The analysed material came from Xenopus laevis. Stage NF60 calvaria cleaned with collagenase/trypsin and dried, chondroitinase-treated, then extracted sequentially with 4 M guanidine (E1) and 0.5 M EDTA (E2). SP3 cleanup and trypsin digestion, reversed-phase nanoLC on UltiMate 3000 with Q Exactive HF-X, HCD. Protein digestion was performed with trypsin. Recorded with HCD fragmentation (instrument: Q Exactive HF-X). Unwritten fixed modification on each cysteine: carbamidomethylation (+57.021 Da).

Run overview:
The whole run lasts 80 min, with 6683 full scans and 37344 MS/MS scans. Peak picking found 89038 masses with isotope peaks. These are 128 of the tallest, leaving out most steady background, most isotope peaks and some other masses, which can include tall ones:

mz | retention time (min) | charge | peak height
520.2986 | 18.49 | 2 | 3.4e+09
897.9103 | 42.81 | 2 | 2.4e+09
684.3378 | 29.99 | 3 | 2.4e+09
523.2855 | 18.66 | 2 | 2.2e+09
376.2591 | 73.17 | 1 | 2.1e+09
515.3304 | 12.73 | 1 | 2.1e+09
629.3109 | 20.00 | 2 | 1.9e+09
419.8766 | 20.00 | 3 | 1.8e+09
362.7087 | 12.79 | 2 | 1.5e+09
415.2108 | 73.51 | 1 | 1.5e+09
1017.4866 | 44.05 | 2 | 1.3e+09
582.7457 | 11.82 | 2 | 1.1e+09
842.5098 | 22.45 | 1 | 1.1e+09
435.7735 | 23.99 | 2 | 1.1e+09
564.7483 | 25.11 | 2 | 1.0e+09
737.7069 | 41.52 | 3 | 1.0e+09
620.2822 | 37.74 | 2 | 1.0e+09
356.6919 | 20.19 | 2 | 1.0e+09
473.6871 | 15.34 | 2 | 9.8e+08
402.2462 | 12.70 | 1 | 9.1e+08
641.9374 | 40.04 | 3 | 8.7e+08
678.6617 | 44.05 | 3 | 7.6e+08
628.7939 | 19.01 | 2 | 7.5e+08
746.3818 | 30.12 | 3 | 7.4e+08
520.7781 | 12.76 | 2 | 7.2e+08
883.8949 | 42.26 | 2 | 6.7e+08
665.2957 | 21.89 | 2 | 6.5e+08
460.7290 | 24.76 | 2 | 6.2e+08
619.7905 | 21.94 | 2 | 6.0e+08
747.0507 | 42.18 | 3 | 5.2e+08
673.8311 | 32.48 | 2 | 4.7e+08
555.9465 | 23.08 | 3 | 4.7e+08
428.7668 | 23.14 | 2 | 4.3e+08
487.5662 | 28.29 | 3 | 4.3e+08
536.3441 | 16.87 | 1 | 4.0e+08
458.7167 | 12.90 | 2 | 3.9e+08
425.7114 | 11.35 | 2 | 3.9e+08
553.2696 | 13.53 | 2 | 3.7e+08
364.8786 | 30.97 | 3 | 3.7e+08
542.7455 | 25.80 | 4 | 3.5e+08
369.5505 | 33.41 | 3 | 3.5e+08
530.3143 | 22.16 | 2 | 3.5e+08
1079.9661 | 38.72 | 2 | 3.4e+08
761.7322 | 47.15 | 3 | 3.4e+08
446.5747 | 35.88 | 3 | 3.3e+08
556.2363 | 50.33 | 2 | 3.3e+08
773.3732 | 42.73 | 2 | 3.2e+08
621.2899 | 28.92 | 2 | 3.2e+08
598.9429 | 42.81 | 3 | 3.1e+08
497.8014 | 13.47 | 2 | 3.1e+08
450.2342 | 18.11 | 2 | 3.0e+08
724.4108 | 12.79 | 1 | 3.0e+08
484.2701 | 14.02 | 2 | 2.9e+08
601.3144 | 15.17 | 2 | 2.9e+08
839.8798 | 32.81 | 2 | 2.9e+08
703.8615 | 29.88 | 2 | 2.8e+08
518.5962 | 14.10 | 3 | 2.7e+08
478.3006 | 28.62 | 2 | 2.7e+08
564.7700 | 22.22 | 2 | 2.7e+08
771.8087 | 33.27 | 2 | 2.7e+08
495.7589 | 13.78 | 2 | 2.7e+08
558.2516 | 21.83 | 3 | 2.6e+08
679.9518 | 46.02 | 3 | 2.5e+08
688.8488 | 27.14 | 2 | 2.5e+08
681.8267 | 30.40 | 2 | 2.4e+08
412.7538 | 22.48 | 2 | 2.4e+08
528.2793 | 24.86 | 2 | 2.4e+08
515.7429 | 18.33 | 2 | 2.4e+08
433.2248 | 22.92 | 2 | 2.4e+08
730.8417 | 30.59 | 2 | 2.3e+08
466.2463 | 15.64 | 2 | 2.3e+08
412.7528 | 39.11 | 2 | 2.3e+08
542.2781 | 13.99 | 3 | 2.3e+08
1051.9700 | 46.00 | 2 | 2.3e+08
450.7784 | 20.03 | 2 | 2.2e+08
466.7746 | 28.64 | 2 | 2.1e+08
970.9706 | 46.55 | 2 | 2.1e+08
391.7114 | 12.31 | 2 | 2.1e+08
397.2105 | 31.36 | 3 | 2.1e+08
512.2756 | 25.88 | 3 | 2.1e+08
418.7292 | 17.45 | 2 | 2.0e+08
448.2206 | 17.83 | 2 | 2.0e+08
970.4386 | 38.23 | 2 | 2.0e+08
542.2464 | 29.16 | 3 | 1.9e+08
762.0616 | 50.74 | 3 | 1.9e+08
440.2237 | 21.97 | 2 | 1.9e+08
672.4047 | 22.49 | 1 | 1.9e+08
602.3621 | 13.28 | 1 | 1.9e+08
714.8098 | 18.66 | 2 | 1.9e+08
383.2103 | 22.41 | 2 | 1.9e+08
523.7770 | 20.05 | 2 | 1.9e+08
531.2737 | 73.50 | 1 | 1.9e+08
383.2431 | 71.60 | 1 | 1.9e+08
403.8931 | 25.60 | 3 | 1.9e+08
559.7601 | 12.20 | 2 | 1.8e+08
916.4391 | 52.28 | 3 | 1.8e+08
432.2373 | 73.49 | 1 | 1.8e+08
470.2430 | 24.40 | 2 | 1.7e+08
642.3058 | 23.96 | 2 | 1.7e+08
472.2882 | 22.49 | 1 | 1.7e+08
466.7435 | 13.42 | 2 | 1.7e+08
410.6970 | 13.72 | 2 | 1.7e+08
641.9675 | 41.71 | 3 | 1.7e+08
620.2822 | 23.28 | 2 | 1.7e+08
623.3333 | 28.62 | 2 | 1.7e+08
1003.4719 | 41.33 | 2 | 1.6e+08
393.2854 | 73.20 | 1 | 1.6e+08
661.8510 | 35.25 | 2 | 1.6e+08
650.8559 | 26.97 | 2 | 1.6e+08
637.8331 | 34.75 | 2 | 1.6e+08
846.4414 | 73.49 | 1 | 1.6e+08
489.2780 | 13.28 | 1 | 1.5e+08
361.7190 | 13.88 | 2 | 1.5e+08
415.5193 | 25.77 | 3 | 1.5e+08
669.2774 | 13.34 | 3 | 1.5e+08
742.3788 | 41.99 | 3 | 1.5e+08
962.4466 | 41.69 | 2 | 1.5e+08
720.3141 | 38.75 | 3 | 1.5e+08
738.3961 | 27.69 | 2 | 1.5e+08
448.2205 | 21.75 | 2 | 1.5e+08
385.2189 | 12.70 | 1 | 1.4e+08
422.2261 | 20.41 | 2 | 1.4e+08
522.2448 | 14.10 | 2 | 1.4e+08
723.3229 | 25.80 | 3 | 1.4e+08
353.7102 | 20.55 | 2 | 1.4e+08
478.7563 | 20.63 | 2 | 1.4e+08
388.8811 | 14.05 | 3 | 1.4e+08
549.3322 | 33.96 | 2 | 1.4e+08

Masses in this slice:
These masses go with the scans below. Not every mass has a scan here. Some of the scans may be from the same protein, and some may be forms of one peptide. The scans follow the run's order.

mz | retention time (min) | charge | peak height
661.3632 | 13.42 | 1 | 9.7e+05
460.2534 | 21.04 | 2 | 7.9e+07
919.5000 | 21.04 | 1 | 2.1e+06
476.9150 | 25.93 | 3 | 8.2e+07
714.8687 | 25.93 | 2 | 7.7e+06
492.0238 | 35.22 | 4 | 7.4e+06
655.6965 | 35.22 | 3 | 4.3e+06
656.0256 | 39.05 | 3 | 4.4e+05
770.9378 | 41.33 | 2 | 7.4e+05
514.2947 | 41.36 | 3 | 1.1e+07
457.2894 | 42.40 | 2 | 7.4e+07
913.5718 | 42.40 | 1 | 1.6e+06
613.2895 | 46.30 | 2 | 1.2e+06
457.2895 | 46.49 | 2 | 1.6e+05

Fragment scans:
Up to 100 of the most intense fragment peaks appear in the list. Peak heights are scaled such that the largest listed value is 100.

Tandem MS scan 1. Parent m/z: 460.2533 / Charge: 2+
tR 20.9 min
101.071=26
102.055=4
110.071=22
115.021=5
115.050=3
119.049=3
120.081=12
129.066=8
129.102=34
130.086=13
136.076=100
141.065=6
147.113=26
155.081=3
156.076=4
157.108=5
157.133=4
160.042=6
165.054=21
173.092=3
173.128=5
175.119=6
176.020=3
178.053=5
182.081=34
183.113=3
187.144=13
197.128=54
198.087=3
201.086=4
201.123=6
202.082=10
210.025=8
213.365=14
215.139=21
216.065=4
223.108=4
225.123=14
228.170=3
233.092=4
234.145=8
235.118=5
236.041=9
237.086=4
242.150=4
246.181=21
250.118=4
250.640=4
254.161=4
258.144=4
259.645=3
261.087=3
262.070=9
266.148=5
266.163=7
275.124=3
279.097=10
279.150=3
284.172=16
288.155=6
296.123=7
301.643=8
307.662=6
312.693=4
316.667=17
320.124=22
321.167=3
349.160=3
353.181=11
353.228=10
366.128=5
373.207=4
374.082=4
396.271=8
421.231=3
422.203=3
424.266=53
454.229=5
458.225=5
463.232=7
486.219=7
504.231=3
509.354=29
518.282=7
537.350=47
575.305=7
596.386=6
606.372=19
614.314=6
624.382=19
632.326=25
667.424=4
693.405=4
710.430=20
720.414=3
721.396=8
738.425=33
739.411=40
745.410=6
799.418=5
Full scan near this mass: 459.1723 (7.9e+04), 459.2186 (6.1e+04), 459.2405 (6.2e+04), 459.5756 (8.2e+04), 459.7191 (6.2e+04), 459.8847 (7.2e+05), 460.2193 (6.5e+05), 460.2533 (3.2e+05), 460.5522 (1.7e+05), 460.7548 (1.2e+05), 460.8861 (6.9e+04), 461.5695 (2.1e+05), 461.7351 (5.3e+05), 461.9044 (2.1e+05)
Candidates, best first:
  RPVALSNY - 0.99
Peak identities: 136.076 -> imm(Y); 182.081 -> y1; 254.161 -> b2; 279.097 -> y2-NH3; 296.123 -> y2; 312.693 -> b6^2; 353.228 -> b3; 366.128 -> y3-NH3; 396.271 -> a4; 424.266 -> b4; 509.354 -> a5; 537.350 -> b5; 596.386 -> a6; 606.372 -> b6-H2O; 624.382 -> b6; 710.430 -> a7; 720.414 -> b7-H2O; 721.396 -> b7-NH3; 738.425 -> b7

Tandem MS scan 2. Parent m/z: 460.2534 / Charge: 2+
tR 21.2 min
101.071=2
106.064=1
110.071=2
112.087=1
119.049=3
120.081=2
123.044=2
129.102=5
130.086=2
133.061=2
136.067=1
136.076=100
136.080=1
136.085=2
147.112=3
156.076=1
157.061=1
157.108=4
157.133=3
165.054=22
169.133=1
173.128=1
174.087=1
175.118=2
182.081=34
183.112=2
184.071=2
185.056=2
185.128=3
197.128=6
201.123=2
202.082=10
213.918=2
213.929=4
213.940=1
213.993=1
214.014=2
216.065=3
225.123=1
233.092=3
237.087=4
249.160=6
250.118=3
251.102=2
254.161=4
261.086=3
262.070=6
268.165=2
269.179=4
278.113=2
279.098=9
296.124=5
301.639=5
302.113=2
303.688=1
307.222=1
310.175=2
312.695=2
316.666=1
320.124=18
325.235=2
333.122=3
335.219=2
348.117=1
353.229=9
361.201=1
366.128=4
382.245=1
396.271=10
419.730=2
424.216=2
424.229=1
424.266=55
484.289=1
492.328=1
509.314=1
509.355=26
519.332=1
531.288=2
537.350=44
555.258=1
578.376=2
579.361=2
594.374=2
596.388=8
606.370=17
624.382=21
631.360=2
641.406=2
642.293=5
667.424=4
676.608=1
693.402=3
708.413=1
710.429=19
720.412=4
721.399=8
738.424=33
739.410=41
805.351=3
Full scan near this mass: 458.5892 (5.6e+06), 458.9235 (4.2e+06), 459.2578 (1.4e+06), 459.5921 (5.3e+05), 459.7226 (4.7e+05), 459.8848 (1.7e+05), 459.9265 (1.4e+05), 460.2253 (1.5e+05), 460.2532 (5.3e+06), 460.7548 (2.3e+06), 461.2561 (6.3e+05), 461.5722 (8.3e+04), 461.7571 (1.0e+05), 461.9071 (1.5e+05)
Same precursor as scan 1 and at about the same time. Shared peaks include scan 1's b3, b4, b5, b6, b6^2, b7, y1 and y2.
Candidates, best first:
  RPVALSNY - 0.99
Peak identities: 112.087 -> imm(R-NH3); 136.076 -> imm(Y); 157.133 -> AL-CO internal; 169.133 -> PV-CO internal; 173.128 -> LS-CO internal; 174.087 -> SN-CO internal; 182.081 -> y1; 183.112 -> LS-H2O internal; 184.071 -> SN-H2O internal; 185.128 -> AL internal; 197.128 -> PV internal; 201.123 -> LS internal; 202.082 -> SN internal; 254.161 -> b2; 268.165 -> PVA internal; 269.179 -> b5^2; 278.113 -> y2-H2O; 279.098 -> y2-NH3; 296.124 -> y2; 303.688 -> b6-H2O^2; 312.695 -> b6^2; 325.235 -> a3; 335.219 -> b3-H2O; 353.229 -> b3; 361.201 -> b7-NH3^2; 366.128 -> y3-NH3; 396.271 -> a4; 424.266 -> b4; 509.355 -> a5; 537.350 -> b5; 596.388 -> a6; 606.370 -> b6-H2O; 624.382 -> b6; 710.429 -> a7; 720.412 -> b7-H2O; 721.399 -> b7-NH3; 738.424 -> b7

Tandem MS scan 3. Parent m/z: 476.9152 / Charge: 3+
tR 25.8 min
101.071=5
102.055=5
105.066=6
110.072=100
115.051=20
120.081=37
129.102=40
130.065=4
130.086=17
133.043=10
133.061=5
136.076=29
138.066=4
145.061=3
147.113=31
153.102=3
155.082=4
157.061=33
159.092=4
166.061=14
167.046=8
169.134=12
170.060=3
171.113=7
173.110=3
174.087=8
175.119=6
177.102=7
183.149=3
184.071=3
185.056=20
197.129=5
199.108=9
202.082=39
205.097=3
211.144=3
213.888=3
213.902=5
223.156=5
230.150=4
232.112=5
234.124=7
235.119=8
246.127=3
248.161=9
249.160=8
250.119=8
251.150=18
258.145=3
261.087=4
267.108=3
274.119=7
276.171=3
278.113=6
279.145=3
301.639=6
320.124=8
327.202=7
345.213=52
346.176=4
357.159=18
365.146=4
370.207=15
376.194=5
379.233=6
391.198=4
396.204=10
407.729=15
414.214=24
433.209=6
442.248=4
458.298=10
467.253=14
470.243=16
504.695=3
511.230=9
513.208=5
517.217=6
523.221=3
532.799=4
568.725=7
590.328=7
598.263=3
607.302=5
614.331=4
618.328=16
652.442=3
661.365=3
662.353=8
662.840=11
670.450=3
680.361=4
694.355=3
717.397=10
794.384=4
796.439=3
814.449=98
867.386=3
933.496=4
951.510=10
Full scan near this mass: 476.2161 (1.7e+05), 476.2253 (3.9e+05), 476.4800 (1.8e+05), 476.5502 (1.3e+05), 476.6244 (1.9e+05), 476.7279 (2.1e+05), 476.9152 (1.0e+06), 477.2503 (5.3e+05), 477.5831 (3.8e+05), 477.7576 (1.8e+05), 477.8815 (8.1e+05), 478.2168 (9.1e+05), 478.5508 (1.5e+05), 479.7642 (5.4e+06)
Candidates, best first:
  SNYIHPVCLPTK - 0.99
Peak identities: 110.072 -> imm(H); 129.102 -> y1-H2O; 130.086 -> y1-NH3; 133.043 -> imm(C(cam)); 136.076 -> imm(Y); 147.113 -> y1; 169.134 -> PV-CO internal; 171.113 -> PT-CO internal; 173.110 -> y3^2; 174.087 -> a2; 183.149 -> LP-CO internal; 184.071 -> b2-H2O; 185.056 -> b2-NH3; 197.129 -> PV internal; 199.108 -> PT internal; 202.082 -> b2; 211.144 -> LP internal; 223.156 -> IH-CO internal; 230.150 -> y2-H2O; 235.119 -> HP internal; 248.161 -> y2; 250.119 -> NY-CO internal; 251.150 -> IH internal; 278.113 -> NY internal; 327.202 -> y3-H2O; 345.213 -> y3; 357.159 -> PVC internal; 365.146 -> b3; 391.198 -> NYI internal; 407.729 -> y7^2; 414.214 -> YIH internal; 458.298 -> y4; 467.253 -> y8-H2O^2; 470.243 -> PVCL internal; 532.799 -> y9^2; 598.263 -> b5-NH3; 614.331 -> y10^2; 618.328 -> y5; 662.353 -> y11-H2O^2; 662.840 -> y11-NH3^2; 717.397 -> y6; 794.384 -> b7-NH3; 796.439 -> y7-H2O; 814.449 -> y7; 933.496 -> y8-H2O; 951.510 -> y8

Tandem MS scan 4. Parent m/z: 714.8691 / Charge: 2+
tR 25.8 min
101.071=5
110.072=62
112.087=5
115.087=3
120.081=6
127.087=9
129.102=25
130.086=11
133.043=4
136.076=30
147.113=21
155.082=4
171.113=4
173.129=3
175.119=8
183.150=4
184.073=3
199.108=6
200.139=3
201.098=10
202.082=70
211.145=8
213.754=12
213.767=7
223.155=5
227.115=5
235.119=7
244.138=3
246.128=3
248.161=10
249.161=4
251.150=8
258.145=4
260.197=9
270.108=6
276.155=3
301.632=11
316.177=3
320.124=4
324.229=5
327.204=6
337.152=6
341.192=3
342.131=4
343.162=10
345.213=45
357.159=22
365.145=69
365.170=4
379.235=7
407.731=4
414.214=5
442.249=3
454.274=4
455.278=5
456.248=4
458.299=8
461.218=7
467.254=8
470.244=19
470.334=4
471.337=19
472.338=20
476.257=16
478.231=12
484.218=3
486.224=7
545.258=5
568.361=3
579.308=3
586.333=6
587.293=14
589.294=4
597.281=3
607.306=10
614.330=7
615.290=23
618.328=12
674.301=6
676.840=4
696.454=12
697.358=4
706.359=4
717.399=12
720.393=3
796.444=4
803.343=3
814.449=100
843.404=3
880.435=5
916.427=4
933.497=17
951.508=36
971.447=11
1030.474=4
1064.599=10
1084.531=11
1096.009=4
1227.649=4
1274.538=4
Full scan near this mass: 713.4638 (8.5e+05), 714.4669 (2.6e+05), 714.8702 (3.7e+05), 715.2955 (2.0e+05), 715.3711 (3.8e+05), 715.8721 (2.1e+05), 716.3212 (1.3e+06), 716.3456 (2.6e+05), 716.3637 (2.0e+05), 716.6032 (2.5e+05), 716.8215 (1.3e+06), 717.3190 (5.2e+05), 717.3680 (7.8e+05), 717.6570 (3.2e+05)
Same neutral mass as scan 3, at another charge and at about the same time. Recurring here: that scan's y3, y4, y5, y6, y7, y7^2, y8 and y10^2.
Candidates, best first:
  SNYIHPVCLPTK - 0.99
Peak identities: 110.072 -> imm(H); 129.102 -> y1-H2O; 130.086 -> y1-NH3; 133.043 -> imm(C(cam)); 136.076 -> imm(Y); 147.113 -> y1; 171.113 -> PT-CO internal; 183.150 -> LP-CO internal; 184.073 -> b2-H2O; 199.108 -> PT internal; 202.082 -> b2; 211.145 -> LP internal; 223.155 -> IH-CO internal; 235.119 -> HP internal; 248.161 -> y2; 251.150 -> IH internal; 327.204 -> y3-H2O; 337.152 -> a3; 345.213 -> y3; 357.159 -> PVC internal; 365.145 -> b3; 407.731 -> y7^2; 414.214 -> YIH internal; 458.299 -> y4; 467.254 -> y8-H2O^2; 470.244 -> PVCL internal; 476.257 -> y8^2; 478.231 -> b4; 486.224 -> b8^2; 587.293 -> a5; 597.281 -> b5-H2O; 614.330 -> y10^2; 615.290 -> b5; 618.328 -> y5; 706.359 -> precursor-NH3^2; 717.399 -> y6; 796.444 -> y7-H2O; 814.449 -> y7; 933.497 -> y8-H2O; 951.508 -> y8; 971.447 -> b8; 1064.599 -> y9; 1084.531 -> b9; 1227.649 -> y10

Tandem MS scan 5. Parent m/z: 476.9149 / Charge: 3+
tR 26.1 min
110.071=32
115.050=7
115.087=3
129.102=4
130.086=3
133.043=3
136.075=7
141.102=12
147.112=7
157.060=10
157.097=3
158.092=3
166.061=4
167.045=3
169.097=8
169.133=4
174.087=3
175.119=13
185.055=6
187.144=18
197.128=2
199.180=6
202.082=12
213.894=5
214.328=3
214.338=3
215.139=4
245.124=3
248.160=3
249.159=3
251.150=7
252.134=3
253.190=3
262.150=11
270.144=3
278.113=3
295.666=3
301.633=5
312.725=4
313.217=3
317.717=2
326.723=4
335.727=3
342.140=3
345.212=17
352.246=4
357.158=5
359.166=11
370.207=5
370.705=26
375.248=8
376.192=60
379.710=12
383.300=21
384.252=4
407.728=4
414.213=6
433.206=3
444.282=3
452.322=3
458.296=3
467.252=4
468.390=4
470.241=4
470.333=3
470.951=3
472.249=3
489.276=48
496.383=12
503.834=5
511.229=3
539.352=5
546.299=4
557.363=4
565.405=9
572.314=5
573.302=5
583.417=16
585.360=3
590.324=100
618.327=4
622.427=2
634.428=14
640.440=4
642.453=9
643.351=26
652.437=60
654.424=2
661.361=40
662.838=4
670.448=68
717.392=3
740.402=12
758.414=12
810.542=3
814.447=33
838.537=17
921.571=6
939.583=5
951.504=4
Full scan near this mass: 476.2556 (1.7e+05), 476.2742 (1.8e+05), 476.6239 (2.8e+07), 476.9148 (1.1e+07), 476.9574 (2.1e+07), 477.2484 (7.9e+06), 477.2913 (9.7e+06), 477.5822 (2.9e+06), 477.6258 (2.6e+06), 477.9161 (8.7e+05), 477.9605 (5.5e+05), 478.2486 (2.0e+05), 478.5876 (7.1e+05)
Same neutral mass as scan 4, in a different charge state and at about the same time. The peaks in common include scan 4's y2, y3, y4, y5, y6, y7, y7^2 and y8.
Candidates, best first:
  SNYIHPVCLPTK - 0.90
Peak identities: 110.071 -> imm(H); 129.102 -> y1-H2O; 130.086 -> y1-NH3; 133.043 -> imm(C(cam)); 136.075 -> imm(Y); 147.112 -> y1; 174.087 -> a2; 185.055 -> b2-NH3; 202.082 -> b2; 248.160 -> y2; 345.212 -> y3; 407.728 -> y7^2; 458.296 -> y4; 467.252 -> y8-H2O^2; 618.327 -> y5; 662.838 -> y11-NH3^2; 717.392 -> y6; 814.447 -> y7; 951.504 -> y8

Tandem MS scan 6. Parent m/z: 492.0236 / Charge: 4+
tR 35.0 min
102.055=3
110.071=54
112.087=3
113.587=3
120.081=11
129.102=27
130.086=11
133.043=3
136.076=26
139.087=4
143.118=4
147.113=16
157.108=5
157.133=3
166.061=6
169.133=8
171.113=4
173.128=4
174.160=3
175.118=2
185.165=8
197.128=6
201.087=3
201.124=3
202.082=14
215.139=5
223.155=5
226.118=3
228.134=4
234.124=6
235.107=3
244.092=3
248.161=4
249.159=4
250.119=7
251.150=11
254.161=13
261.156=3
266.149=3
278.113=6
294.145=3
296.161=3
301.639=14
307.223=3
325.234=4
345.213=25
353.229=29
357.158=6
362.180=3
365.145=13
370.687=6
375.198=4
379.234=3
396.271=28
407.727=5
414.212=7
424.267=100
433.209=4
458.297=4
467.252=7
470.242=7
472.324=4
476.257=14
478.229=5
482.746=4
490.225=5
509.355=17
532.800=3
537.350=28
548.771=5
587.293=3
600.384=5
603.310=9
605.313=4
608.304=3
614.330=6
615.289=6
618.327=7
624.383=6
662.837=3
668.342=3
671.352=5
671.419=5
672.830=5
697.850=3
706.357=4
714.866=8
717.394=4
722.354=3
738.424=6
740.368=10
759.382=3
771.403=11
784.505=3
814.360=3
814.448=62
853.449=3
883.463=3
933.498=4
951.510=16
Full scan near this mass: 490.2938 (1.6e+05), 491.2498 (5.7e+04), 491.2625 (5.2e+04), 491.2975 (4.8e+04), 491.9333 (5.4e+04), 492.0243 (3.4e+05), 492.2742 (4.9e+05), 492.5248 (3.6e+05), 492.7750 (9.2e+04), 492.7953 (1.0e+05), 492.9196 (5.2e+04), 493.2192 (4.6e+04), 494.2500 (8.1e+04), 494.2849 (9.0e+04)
Against scan 3, the neutral mass is about 536.34 Da heavier. The peaks in common include scan 3's y4, y5, y6, y7, y7^2, y8, y9^2 and y10^2. Shifted by that mass: that scan's b2 to 738.424 (b7 here).
Candidates, best first:
  RPVALSNYIHPVCLPTK - 0.99
Peak identities: 110.071 -> imm(H); 112.087 -> imm(R-NH3); 129.102 -> y1-H2O; 130.086 -> y1-NH3; 133.043 -> imm(C(cam)); 136.076 -> imm(Y); 143.118 -> VA-CO internal; 147.113 -> y1; 169.133 -> PV-CO internal; 171.113 -> VA internal; 173.128 -> LS-CO internal; 197.128 -> PV internal; 201.124 -> LS internal; 202.082 -> SN internal; 223.155 -> IH-CO internal; 248.161 -> y2; 250.119 -> NY-CO internal; 251.150 -> IH internal; 254.161 -> b2; 278.113 -> NY internal; 325.234 -> a3; 345.213 -> y3; 353.229 -> b3; 357.158 -> PVC internal; 365.145 -> SNY internal; 396.271 -> a4; 407.727 -> y7^2; 414.212 -> YIH internal; 424.267 -> b4; 458.297 -> y4; 467.252 -> y8-H2O^2; 470.242 -> PVCL internal; 476.257 -> y8^2; 478.229 -> LSNY internal; 509.355 -> a5; 532.800 -> y9^2; 537.350 -> b5; 614.330 -> y10^2; 618.327 -> y5; 624.383 -> b6; 662.837 -> y11-NH3^2; 668.342 -> PVCLPT internal; 671.352 -> y11^2; 706.357 -> y12-NH3^2; 714.866 -> y12^2; 717.394 -> y6; 738.424 -> b7; 771.403 -> y13^2; 814.448 -> y7; 933.498 -> y8-H2O; 951.510 -> y8

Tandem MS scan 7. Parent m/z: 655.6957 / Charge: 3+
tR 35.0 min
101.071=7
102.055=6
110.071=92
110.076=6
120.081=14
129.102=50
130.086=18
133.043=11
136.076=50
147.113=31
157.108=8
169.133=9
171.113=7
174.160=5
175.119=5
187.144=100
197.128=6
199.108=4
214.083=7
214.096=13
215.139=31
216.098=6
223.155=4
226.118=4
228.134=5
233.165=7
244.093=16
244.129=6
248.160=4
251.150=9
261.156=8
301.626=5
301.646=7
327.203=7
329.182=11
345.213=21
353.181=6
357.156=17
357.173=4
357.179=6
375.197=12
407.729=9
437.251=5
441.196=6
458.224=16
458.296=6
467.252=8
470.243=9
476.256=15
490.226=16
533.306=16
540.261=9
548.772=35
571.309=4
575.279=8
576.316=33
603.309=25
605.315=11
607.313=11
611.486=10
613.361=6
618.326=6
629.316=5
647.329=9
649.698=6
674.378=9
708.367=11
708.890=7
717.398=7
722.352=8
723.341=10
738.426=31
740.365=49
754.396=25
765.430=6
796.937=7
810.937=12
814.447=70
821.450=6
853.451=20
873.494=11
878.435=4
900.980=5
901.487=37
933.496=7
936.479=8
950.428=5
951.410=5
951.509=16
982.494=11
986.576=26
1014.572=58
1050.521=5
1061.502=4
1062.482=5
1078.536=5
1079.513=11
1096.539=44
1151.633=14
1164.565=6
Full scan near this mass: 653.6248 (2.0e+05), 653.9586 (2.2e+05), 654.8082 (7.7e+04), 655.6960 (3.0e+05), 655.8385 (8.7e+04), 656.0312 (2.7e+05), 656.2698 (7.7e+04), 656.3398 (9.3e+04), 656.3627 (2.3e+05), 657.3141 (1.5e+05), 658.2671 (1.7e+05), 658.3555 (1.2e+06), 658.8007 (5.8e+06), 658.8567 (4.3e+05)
The same neutral mass as scan 6, at another charge and at about the same time. The peaks in common include scan 6's y3, y4, y5, y6, y7, y7^2, y8 and y8^2.
Candidates, best first:
  RPVALSNYIHPVCLPTK - 0.99
Peak identities: 110.071 -> imm(H); 129.102 -> y1-H2O; 130.086 -> y1-NH3; 133.043 -> imm(C(cam)); 136.076 -> imm(Y); 147.113 -> y1; 169.133 -> PV-CO internal; 171.113 -> VA internal; 197.128 -> PV internal; 199.108 -> PT internal; 223.155 -> IH-CO internal; 248.160 -> y2; 251.150 -> IH internal; 327.203 -> y3-H2O; 345.213 -> y3; 357.156 -> PVC internal; 407.729 -> y7^2; 458.296 -> y4; 467.252 -> y8-H2O^2; 470.243 -> PVCL internal; 476.256 -> y8^2; 571.309 -> y15^3; 576.316 -> b10^2; 618.326 -> y5; 649.698 -> precursor-H2O^3; 674.378 -> b12^2; 717.398 -> y6; 738.426 -> b7; 754.396 -> b13^2; 810.937 -> b14^2; 814.447 -> y7; 873.494 -> a8; 900.980 -> b16-H2O^2; 901.487 -> b8; 933.496 -> y8-H2O; 951.509 -> y8; 986.576 -> a9; 1014.572 -> b9; 1151.633 -> b10

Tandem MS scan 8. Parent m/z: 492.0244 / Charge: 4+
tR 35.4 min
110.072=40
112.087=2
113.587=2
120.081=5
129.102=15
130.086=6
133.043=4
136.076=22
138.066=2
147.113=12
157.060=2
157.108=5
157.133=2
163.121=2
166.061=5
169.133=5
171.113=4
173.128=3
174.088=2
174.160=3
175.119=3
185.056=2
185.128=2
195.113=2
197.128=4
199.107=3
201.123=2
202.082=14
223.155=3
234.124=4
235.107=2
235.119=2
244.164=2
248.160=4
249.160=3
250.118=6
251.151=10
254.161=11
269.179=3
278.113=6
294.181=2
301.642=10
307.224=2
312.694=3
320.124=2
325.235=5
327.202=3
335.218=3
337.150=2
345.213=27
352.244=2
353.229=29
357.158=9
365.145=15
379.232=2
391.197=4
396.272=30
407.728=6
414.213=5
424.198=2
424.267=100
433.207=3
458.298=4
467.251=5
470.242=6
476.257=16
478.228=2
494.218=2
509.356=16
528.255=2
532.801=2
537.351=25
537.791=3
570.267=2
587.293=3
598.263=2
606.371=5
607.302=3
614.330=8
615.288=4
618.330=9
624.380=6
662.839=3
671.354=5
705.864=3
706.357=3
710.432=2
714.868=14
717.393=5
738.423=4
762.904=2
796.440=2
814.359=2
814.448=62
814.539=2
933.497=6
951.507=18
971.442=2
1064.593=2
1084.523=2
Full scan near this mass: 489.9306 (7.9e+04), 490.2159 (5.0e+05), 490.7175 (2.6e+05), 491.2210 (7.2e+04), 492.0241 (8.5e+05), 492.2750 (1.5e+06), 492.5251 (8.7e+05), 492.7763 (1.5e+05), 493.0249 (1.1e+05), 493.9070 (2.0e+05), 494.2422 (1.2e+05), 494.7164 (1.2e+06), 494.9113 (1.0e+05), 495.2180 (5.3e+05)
The same precursor as scan 6 and at about the same time. Shared peaks include scan 6's y7, y7^2, y8, y8^2, y9^2, y10^2, y11^2 and y12^2.
Candidates, best first:
  RPVALSNYIHPVCLPTK - 0.99
Peak identities: 110.072 -> imm(H); 112.087 -> imm(R-NH3); 129.102 -> y1-H2O; 130.086 -> y1-NH3; 133.043 -> imm(C(cam)); 136.076 -> imm(Y); 147.113 -> y1; 157.133 -> AL-CO internal; 169.133 -> PV-CO internal; 171.113 -> VA internal; 173.128 -> LS-CO internal; 174.088 -> SN-CO internal; 185.128 -> AL internal; 197.128 -> PV internal; 199.107 -> PT internal; 201.123 -> LS internal; 202.082 -> SN internal; 223.155 -> IH-CO internal; 235.119 -> HP internal; 248.160 -> y2; 250.118 -> NY-CO internal; 251.151 -> IH internal; 254.161 -> b2; 269.179 -> b5^2; 278.113 -> NY internal; 312.694 -> b6^2; 325.235 -> a3; 327.202 -> y3-H2O; 335.218 -> b3-H2O; 345.213 -> y3; 353.229 -> b3; 357.158 -> PVC internal; 365.145 -> SNY internal; 391.197 -> NYI internal; 396.272 -> a4; 407.728 -> y7^2; 414.213 -> YIH internal; 424.267 -> b4; 458.298 -> y4; 467.251 -> y8-H2O^2; 470.242 -> PVCL internal; 476.257 -> y8^2; 478.228 -> LSNY internal; 494.218 -> HPVC internal; 509.356 -> a5; 528.255 -> NYIH internal; 532.801 -> y9^2; 537.351 -> b5; 606.371 -> b6-H2O; 614.330 -> y10^2; 618.330 -> y5; 624.380 -> b6; 662.839 -> y11-NH3^2; 671.354 -> y11^2; 705.864 -> y12-H2O^2; 706.357 -> y12-NH3^2; 710.432 -> a7; 714.868 -> y12^2; 717.393 -> y6; 738.423 -> b7; 762.904 -> y13-NH3^2; 796.440 -> y7-H2O; 814.448 -> y7; 933.497 -> y8-H2O; 951.507 -> y8; 1064.593 -> y9

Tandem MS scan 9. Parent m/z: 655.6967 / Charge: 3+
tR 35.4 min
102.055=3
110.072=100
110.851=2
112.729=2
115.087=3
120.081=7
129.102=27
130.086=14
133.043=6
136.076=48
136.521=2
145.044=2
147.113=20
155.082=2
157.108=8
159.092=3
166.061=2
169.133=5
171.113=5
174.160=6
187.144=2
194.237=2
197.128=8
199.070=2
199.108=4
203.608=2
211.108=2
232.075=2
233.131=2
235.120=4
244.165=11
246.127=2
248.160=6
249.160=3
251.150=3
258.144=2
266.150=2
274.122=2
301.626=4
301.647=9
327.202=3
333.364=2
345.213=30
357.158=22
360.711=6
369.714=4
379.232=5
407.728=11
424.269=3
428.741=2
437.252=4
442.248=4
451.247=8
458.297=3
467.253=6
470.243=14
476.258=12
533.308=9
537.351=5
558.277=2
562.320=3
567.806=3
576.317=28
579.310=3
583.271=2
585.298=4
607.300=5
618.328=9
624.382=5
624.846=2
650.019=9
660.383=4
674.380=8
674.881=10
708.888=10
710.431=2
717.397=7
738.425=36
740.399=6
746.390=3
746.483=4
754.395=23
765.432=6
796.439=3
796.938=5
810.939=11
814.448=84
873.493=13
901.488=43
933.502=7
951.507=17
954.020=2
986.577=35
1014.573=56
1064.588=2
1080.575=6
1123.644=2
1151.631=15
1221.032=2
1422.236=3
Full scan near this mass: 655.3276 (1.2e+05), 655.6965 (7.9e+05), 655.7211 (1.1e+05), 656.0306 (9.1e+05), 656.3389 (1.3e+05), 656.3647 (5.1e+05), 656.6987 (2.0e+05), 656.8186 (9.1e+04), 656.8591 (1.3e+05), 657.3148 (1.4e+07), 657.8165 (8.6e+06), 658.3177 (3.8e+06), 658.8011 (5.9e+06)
Same neutral mass as scan 8, in a different charge state and at about the same time. Recurring here: scan 8's y4, y5, y6, y7, y7^2, y8, y8^2 and y9.
Candidates, best first:
  RPVALSNYIHPVCLPTK - 0.99
Peak identities: 110.072 -> imm(H); 129.102 -> y1-H2O; 130.086 -> y1-NH3; 133.043 -> imm(C(cam)); 136.076 -> imm(Y); 147.113 -> y1; 169.133 -> PV-CO internal; 171.113 -> VA internal; 197.128 -> PV internal; 199.108 -> PT internal; 235.120 -> HP internal; 246.127 -> CL-CO internal; 248.160 -> y2; 251.150 -> IH internal; 274.122 -> CL internal; 327.202 -> y3-H2O; 345.213 -> y3; 357.158 -> PVC internal; 360.711 -> b7-H2O^2; 369.714 -> b7^2; 407.728 -> y7^2; 424.269 -> b4; 451.247 -> b8^2; 458.297 -> y4; 467.253 -> y8-H2O^2; 470.243 -> PVCL internal; 476.258 -> y8^2; 537.351 -> b5; 567.806 -> b10-NH3^2; 576.317 -> b10^2; 618.328 -> y5; 624.382 -> b6; 624.846 -> b11^2; 650.019 -> precursor-NH3^3; 674.380 -> b12^2; 674.881 -> b12^2 M+1; 710.431 -> a7; 717.397 -> y6; 738.425 -> b7; 754.395 -> b13^2; 796.439 -> y7-H2O; 810.939 -> b14^2; 814.448 -> y7; 873.493 -> a8; 901.488 -> b8; 933.502 -> y8-H2O; 951.507 -> y8; 986.577 -> a9; 1014.573 -> b9; 1064.588 -> y9; 1151.631 -> b10

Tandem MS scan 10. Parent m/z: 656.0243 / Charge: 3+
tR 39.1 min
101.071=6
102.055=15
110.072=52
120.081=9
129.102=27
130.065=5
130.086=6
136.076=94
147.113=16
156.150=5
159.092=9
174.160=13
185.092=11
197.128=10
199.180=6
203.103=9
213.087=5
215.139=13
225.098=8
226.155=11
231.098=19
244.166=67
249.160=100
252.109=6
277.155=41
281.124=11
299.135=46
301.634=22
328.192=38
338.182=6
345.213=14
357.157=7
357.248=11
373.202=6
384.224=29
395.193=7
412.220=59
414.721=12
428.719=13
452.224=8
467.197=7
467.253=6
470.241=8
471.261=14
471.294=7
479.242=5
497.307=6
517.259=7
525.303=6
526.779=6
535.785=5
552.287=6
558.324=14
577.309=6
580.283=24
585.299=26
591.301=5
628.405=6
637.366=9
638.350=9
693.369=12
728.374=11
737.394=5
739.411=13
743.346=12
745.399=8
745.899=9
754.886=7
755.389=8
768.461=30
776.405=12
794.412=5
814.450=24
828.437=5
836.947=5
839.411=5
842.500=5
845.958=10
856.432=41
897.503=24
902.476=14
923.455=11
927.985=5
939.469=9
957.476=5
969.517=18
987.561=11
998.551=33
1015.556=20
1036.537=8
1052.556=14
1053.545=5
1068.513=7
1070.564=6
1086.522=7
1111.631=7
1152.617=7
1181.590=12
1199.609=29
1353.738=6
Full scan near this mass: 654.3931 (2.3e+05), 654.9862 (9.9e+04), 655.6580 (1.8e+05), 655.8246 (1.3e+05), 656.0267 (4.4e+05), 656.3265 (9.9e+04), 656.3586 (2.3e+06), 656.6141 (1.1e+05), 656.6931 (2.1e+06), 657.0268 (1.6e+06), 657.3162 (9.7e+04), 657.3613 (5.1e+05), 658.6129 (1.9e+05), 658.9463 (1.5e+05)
Relative to scan 8, this peptide measures about 0.98 Da heavier. The peaks in common include that scan's y1, y3 and y7. Moved by the same mass: scan 8's b7 to 739.411.
Candidates, best first:
  RPVALSN(+0.98)YIHPVCLPTK - 0.55
  RPVALSN(+0.98)YIHPVCLTPK - 0.05
The order of two neighbouring residues is in doubt.
Peak identities (top candidate): 110.072 -> imm(H); 129.102 -> y1-H2O; 130.086 -> y1-NH3; 136.076 -> imm(Y); 147.113 -> y1; 345.213 -> y3; 357.157 -> PVC internal; 467.253 -> y8-H2O^2; 470.241 -> PVCL internal; 739.411 -> b7; 754.886 -> b13^2; 755.389 -> b13^2 M+1; 814.450 -> y7; 902.476 -> b8; 987.561 -> a9; 1015.556 -> b9; 1152.617 -> b10

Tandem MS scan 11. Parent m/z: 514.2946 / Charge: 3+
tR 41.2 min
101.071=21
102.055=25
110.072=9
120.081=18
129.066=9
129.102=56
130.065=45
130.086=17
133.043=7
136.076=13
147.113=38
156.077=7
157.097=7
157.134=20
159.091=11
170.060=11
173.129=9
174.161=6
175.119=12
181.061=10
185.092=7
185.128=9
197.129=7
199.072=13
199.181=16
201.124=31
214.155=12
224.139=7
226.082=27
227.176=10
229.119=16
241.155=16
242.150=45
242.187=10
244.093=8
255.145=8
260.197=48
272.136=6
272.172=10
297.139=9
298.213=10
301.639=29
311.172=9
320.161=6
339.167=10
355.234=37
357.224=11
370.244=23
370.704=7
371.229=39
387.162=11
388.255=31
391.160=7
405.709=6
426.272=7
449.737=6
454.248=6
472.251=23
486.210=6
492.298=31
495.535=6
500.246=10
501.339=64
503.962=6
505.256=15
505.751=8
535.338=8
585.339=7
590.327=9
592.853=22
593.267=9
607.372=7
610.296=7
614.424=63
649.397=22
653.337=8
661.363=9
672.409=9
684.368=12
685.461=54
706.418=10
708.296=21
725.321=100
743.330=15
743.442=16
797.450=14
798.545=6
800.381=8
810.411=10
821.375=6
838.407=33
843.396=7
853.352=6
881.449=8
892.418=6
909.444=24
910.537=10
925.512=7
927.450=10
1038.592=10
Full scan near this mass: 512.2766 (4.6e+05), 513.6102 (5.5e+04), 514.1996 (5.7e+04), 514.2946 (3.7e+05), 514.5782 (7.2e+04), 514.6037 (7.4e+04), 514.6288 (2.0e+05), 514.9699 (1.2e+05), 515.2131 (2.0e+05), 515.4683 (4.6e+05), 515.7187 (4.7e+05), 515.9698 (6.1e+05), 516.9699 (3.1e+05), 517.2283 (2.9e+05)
Candidates, best first:
  ENLDRDIALIQLK - 0.99
Peak identities: 101.071 -> imm(Q); 102.055 -> a1; 129.102 -> y1-H2O; 130.086 -> y1-NH3; 147.113 -> y1; 157.134 -> IA-CO internal; 185.128 -> IA internal; 199.181 -> LI-CO internal; 201.124 -> LD-CO internal; 214.155 -> IQ-CO internal; 226.082 -> b2-H2O; 227.176 -> LI internal; 229.119 -> LD internal; 242.150 -> IQ internal; 242.187 -> y2-H2O; 244.093 -> b2; 260.197 -> y2; 272.136 -> DR internal; 298.213 -> IAL internal; 339.167 -> b3-H2O; 355.234 -> LIQ internal; 370.244 -> y3-H2O; 371.229 -> y3-NH3; 387.162 -> DRD internal; 388.255 -> y3; 426.272 -> ALIQ internal; 500.246 -> LDRD internal; 501.339 -> y4; 535.338 -> y9^2; 592.853 -> y10^2; 610.296 -> b5-H2O; 614.424 -> y5; 649.397 -> y11^2; 685.461 -> y6; 706.418 -> y12^2; 725.321 -> b6-H2O; 743.330 -> b6; 798.545 -> y7; 838.407 -> b7-H2O; 909.444 -> b8-H2O; 927.450 -> b8

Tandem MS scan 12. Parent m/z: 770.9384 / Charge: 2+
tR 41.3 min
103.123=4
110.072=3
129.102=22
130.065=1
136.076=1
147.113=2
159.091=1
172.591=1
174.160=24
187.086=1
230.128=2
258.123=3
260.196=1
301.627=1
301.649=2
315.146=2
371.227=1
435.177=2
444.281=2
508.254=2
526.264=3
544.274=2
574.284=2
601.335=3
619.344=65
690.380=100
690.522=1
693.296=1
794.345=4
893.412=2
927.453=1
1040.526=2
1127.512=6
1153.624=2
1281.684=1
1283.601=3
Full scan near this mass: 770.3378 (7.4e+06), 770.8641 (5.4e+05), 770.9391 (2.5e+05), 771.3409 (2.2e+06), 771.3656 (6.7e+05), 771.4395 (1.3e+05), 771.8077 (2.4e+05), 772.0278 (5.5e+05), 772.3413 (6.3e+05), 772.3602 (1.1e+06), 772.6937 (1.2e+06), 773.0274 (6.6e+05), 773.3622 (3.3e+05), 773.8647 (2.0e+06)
Same neutral mass as scan 11, at another charge and at about the same time. The peaks in common include scan 11's b8, y1 and y2.
Candidates, best first:
  ENLDRDIALIQLK - 0.90
Peak identities: 129.102 -> y1-H2O; 147.113 -> y1; 260.196 -> y2; 371.227 -> y3-NH3; 927.453 -> b8; 1040.526 -> b9; 1153.624 -> b10; 1281.684 -> b11

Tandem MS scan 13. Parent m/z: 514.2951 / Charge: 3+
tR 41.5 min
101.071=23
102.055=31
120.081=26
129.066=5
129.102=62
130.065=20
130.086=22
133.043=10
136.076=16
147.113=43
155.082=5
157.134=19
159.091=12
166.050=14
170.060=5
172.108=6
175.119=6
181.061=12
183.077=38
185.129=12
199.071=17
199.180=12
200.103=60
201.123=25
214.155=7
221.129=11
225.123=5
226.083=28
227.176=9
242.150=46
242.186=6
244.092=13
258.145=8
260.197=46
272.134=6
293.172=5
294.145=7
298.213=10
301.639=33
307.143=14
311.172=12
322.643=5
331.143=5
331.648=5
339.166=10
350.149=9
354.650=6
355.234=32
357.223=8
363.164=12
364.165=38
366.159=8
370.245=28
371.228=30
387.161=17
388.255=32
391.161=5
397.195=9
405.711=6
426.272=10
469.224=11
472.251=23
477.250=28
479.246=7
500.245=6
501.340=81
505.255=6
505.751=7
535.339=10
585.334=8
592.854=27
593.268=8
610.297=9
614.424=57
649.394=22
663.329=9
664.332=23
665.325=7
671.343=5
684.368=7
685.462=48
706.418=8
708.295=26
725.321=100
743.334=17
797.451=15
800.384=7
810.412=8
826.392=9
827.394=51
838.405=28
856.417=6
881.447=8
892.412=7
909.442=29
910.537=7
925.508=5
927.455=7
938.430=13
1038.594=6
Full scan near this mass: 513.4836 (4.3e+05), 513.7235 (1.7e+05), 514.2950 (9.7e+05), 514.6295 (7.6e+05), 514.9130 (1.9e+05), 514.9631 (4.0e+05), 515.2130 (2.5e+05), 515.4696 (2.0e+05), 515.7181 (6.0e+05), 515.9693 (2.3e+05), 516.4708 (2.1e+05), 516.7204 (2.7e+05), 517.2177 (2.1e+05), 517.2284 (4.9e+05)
Same neutral mass as scan 12, at another charge and at about the same time. Shared peaks include that scan's b8, y1 and y2.
Candidates, best first:
  ENLDRDIALIQLK - 0.99
Peak identities: 101.071 -> imm(Q); 102.055 -> a1; 129.102 -> y1-H2O; 130.086 -> y1-NH3; 147.113 -> y1; 226.083 -> b2-H2O; 242.186 -> y2-H2O; 244.092 -> b2; 260.197 -> y2; 298.213 -> IAL internal; 339.166 -> b3-H2O; 355.234 -> LIQ internal; 363.164 -> b6-H2O^2; 370.245 -> y3-H2O; 371.228 -> y3-NH3; 387.161 -> DRD internal; 388.255 -> y3; 426.272 -> ALIQ internal; 500.245 -> LDRD internal; 501.340 -> y4; 535.339 -> y9^2; 592.854 -> y10^2; 610.297 -> b5-H2O; 614.424 -> y5; 649.394 -> y11^2; 685.462 -> y6; 706.418 -> y12^2; 725.321 -> b6-H2O; 743.334 -> b6; 838.405 -> b7-H2O; 856.417 -> b7; 909.442 -> b8-H2O; 927.455 -> b8

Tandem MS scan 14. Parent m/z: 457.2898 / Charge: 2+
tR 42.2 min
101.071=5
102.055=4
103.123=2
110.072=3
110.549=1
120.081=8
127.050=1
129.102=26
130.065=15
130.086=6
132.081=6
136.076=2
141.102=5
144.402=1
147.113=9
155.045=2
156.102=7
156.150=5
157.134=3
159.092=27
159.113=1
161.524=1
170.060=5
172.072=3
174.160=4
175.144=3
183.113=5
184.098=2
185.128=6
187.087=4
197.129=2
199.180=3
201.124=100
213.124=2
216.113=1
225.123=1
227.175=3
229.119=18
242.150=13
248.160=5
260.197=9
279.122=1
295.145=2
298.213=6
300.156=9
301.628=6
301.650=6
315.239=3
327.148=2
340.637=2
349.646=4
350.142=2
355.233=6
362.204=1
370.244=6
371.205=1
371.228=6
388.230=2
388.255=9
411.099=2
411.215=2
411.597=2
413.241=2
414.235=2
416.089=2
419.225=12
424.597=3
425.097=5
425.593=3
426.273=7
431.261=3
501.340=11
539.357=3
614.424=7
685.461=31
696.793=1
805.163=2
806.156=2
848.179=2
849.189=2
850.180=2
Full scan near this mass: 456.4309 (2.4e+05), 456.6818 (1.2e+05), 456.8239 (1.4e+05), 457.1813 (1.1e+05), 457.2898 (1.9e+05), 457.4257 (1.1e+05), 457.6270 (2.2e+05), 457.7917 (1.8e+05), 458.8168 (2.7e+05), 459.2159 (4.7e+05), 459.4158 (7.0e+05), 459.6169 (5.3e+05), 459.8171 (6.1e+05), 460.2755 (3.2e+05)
Compared with scan 11, this peptide measures about 627.30 Da lighter. Recurring here: scan 11's y1, y2, y3, y4, y5 and y6. Moved by the same mass: scan 11's b8 to 300.156 (b3 here).
Candidates, best first:
  DIALIQLK - 0.99
Peak identities: 101.071 -> imm(Q); 129.102 -> y1-H2O; 130.086 -> y1-NH3; 147.113 -> y1; 157.134 -> IA-CO internal; 185.128 -> IA internal; 199.180 -> LI-CO internal; 201.124 -> a2; 227.175 -> LI internal; 229.119 -> b2; 242.150 -> IQ internal; 260.197 -> y2; 298.213 -> IAL internal; 300.156 -> b3; 355.233 -> LIQ internal; 370.244 -> y3-H2O; 371.228 -> y3-NH3; 388.255 -> y3; 413.241 -> b4; 426.273 -> ALIQ internal; 501.340 -> y4; 614.424 -> y5; 685.461 -> y6

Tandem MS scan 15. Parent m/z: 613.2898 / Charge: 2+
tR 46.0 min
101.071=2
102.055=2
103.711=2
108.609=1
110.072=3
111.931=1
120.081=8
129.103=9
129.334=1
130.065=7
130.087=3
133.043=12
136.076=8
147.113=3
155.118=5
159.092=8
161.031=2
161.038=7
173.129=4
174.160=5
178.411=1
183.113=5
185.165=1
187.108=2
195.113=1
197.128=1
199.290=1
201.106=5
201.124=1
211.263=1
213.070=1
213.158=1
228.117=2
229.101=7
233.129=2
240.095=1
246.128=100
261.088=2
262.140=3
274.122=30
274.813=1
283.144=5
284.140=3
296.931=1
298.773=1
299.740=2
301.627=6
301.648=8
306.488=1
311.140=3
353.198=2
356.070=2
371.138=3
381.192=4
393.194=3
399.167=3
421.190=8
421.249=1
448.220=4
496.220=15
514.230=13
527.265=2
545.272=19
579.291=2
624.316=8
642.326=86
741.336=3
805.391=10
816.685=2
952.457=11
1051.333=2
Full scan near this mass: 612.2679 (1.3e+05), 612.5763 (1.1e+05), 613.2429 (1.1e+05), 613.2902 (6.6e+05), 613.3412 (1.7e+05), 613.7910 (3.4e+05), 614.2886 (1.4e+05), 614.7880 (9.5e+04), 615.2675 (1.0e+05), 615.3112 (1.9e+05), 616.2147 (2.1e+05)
Candidates, best first:
  CIFYPPWDK - 0.99
Peak identities: 120.081 -> imm(F); 129.103 -> y1-H2O; 130.087 -> y1-NH3; 133.043 -> a1; 136.076 -> imm(Y); 147.113 -> y1; 159.092 -> imm(W); 195.113 -> PP internal; 246.128 -> a2; 262.140 -> y2; 274.122 -> b2; 283.144 -> FY-CO internal; 284.140 -> PW internal; 311.140 -> FY internal; 381.192 -> PPW internal; 393.194 -> a3; 399.167 -> PWD internal; 421.190 -> b3; 448.220 -> y3; 496.220 -> PPWD internal; 527.265 -> y4-H2O; 545.272 -> y4; 624.316 -> y5-H2O; 642.326 -> y5; 805.391 -> y6; 952.457 -> y7

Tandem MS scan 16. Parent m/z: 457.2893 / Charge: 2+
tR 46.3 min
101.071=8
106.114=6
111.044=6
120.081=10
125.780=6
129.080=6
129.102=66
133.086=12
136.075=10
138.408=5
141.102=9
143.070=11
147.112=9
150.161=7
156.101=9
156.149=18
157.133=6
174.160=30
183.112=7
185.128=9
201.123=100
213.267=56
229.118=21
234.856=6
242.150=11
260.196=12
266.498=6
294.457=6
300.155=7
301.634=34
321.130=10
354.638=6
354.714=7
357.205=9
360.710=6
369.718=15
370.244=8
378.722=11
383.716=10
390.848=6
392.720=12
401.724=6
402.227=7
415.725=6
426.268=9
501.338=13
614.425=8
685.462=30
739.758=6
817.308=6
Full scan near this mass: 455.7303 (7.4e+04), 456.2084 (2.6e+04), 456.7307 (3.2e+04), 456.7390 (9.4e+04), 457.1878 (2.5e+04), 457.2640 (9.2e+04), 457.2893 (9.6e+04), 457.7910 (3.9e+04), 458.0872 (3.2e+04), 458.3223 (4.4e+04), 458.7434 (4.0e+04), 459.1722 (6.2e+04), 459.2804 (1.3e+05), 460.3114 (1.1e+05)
Same precursor as scan 14, but 4 min later. Shared peaks include that scan's b2, b3, y1, y2, y4, y5 and y6.
Candidates, best first:
  DIALIQLK - 0.98
Peak identities: 101.071 -> imm(Q); 129.102 -> y1-H2O; 147.112 -> y1; 201.123 -> a2; 229.118 -> b2; 260.196 -> y2; 300.155 -> b3; 370.244 -> y3-H2O; 426.268 -> ALIQ internal; 501.338 -> y4; 614.425 -> y5; 685.462 -> y6

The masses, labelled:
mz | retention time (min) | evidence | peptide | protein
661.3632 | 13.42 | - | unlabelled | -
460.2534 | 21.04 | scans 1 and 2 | RPVALSNY | f2.L
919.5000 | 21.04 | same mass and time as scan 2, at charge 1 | RPVALSNY | f2.L
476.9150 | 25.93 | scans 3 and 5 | SNYIHPVCLPTK | f2.L
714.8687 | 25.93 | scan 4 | SNYIHPVCLPTK | f2.L
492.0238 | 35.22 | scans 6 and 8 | RPVALSNYIHPVCLPTK | f2.L
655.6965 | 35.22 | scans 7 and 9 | RPVALSNYIHPVCLPTK | f2.L
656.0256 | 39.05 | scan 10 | RPVALSN(+0.98)YIHPVCLPTK (uncertain) | f2.L, if the peptide is right
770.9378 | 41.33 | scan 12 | ENLDRDIALIQLK | f2.L
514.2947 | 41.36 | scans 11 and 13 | ENLDRDIALIQLK | f2.L
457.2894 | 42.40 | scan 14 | DIALIQLK | f2.L
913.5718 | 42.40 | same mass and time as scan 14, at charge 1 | DIALIQLK | f2.L
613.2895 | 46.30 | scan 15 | CIFYPPWDK | f2.L
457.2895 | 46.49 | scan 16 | DIALIQLK | f2.L

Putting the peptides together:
- Scans 1, 2, 3, 4, 5, 6, 7, 8, 9, 11, 12, 13, 14, 15 and 16: 6 peptides of Prothrombin (f2.L, Q4QR53). These scans cover residues 392-400 and 442-471 of its 607 residues. Scan 10 may belong here too.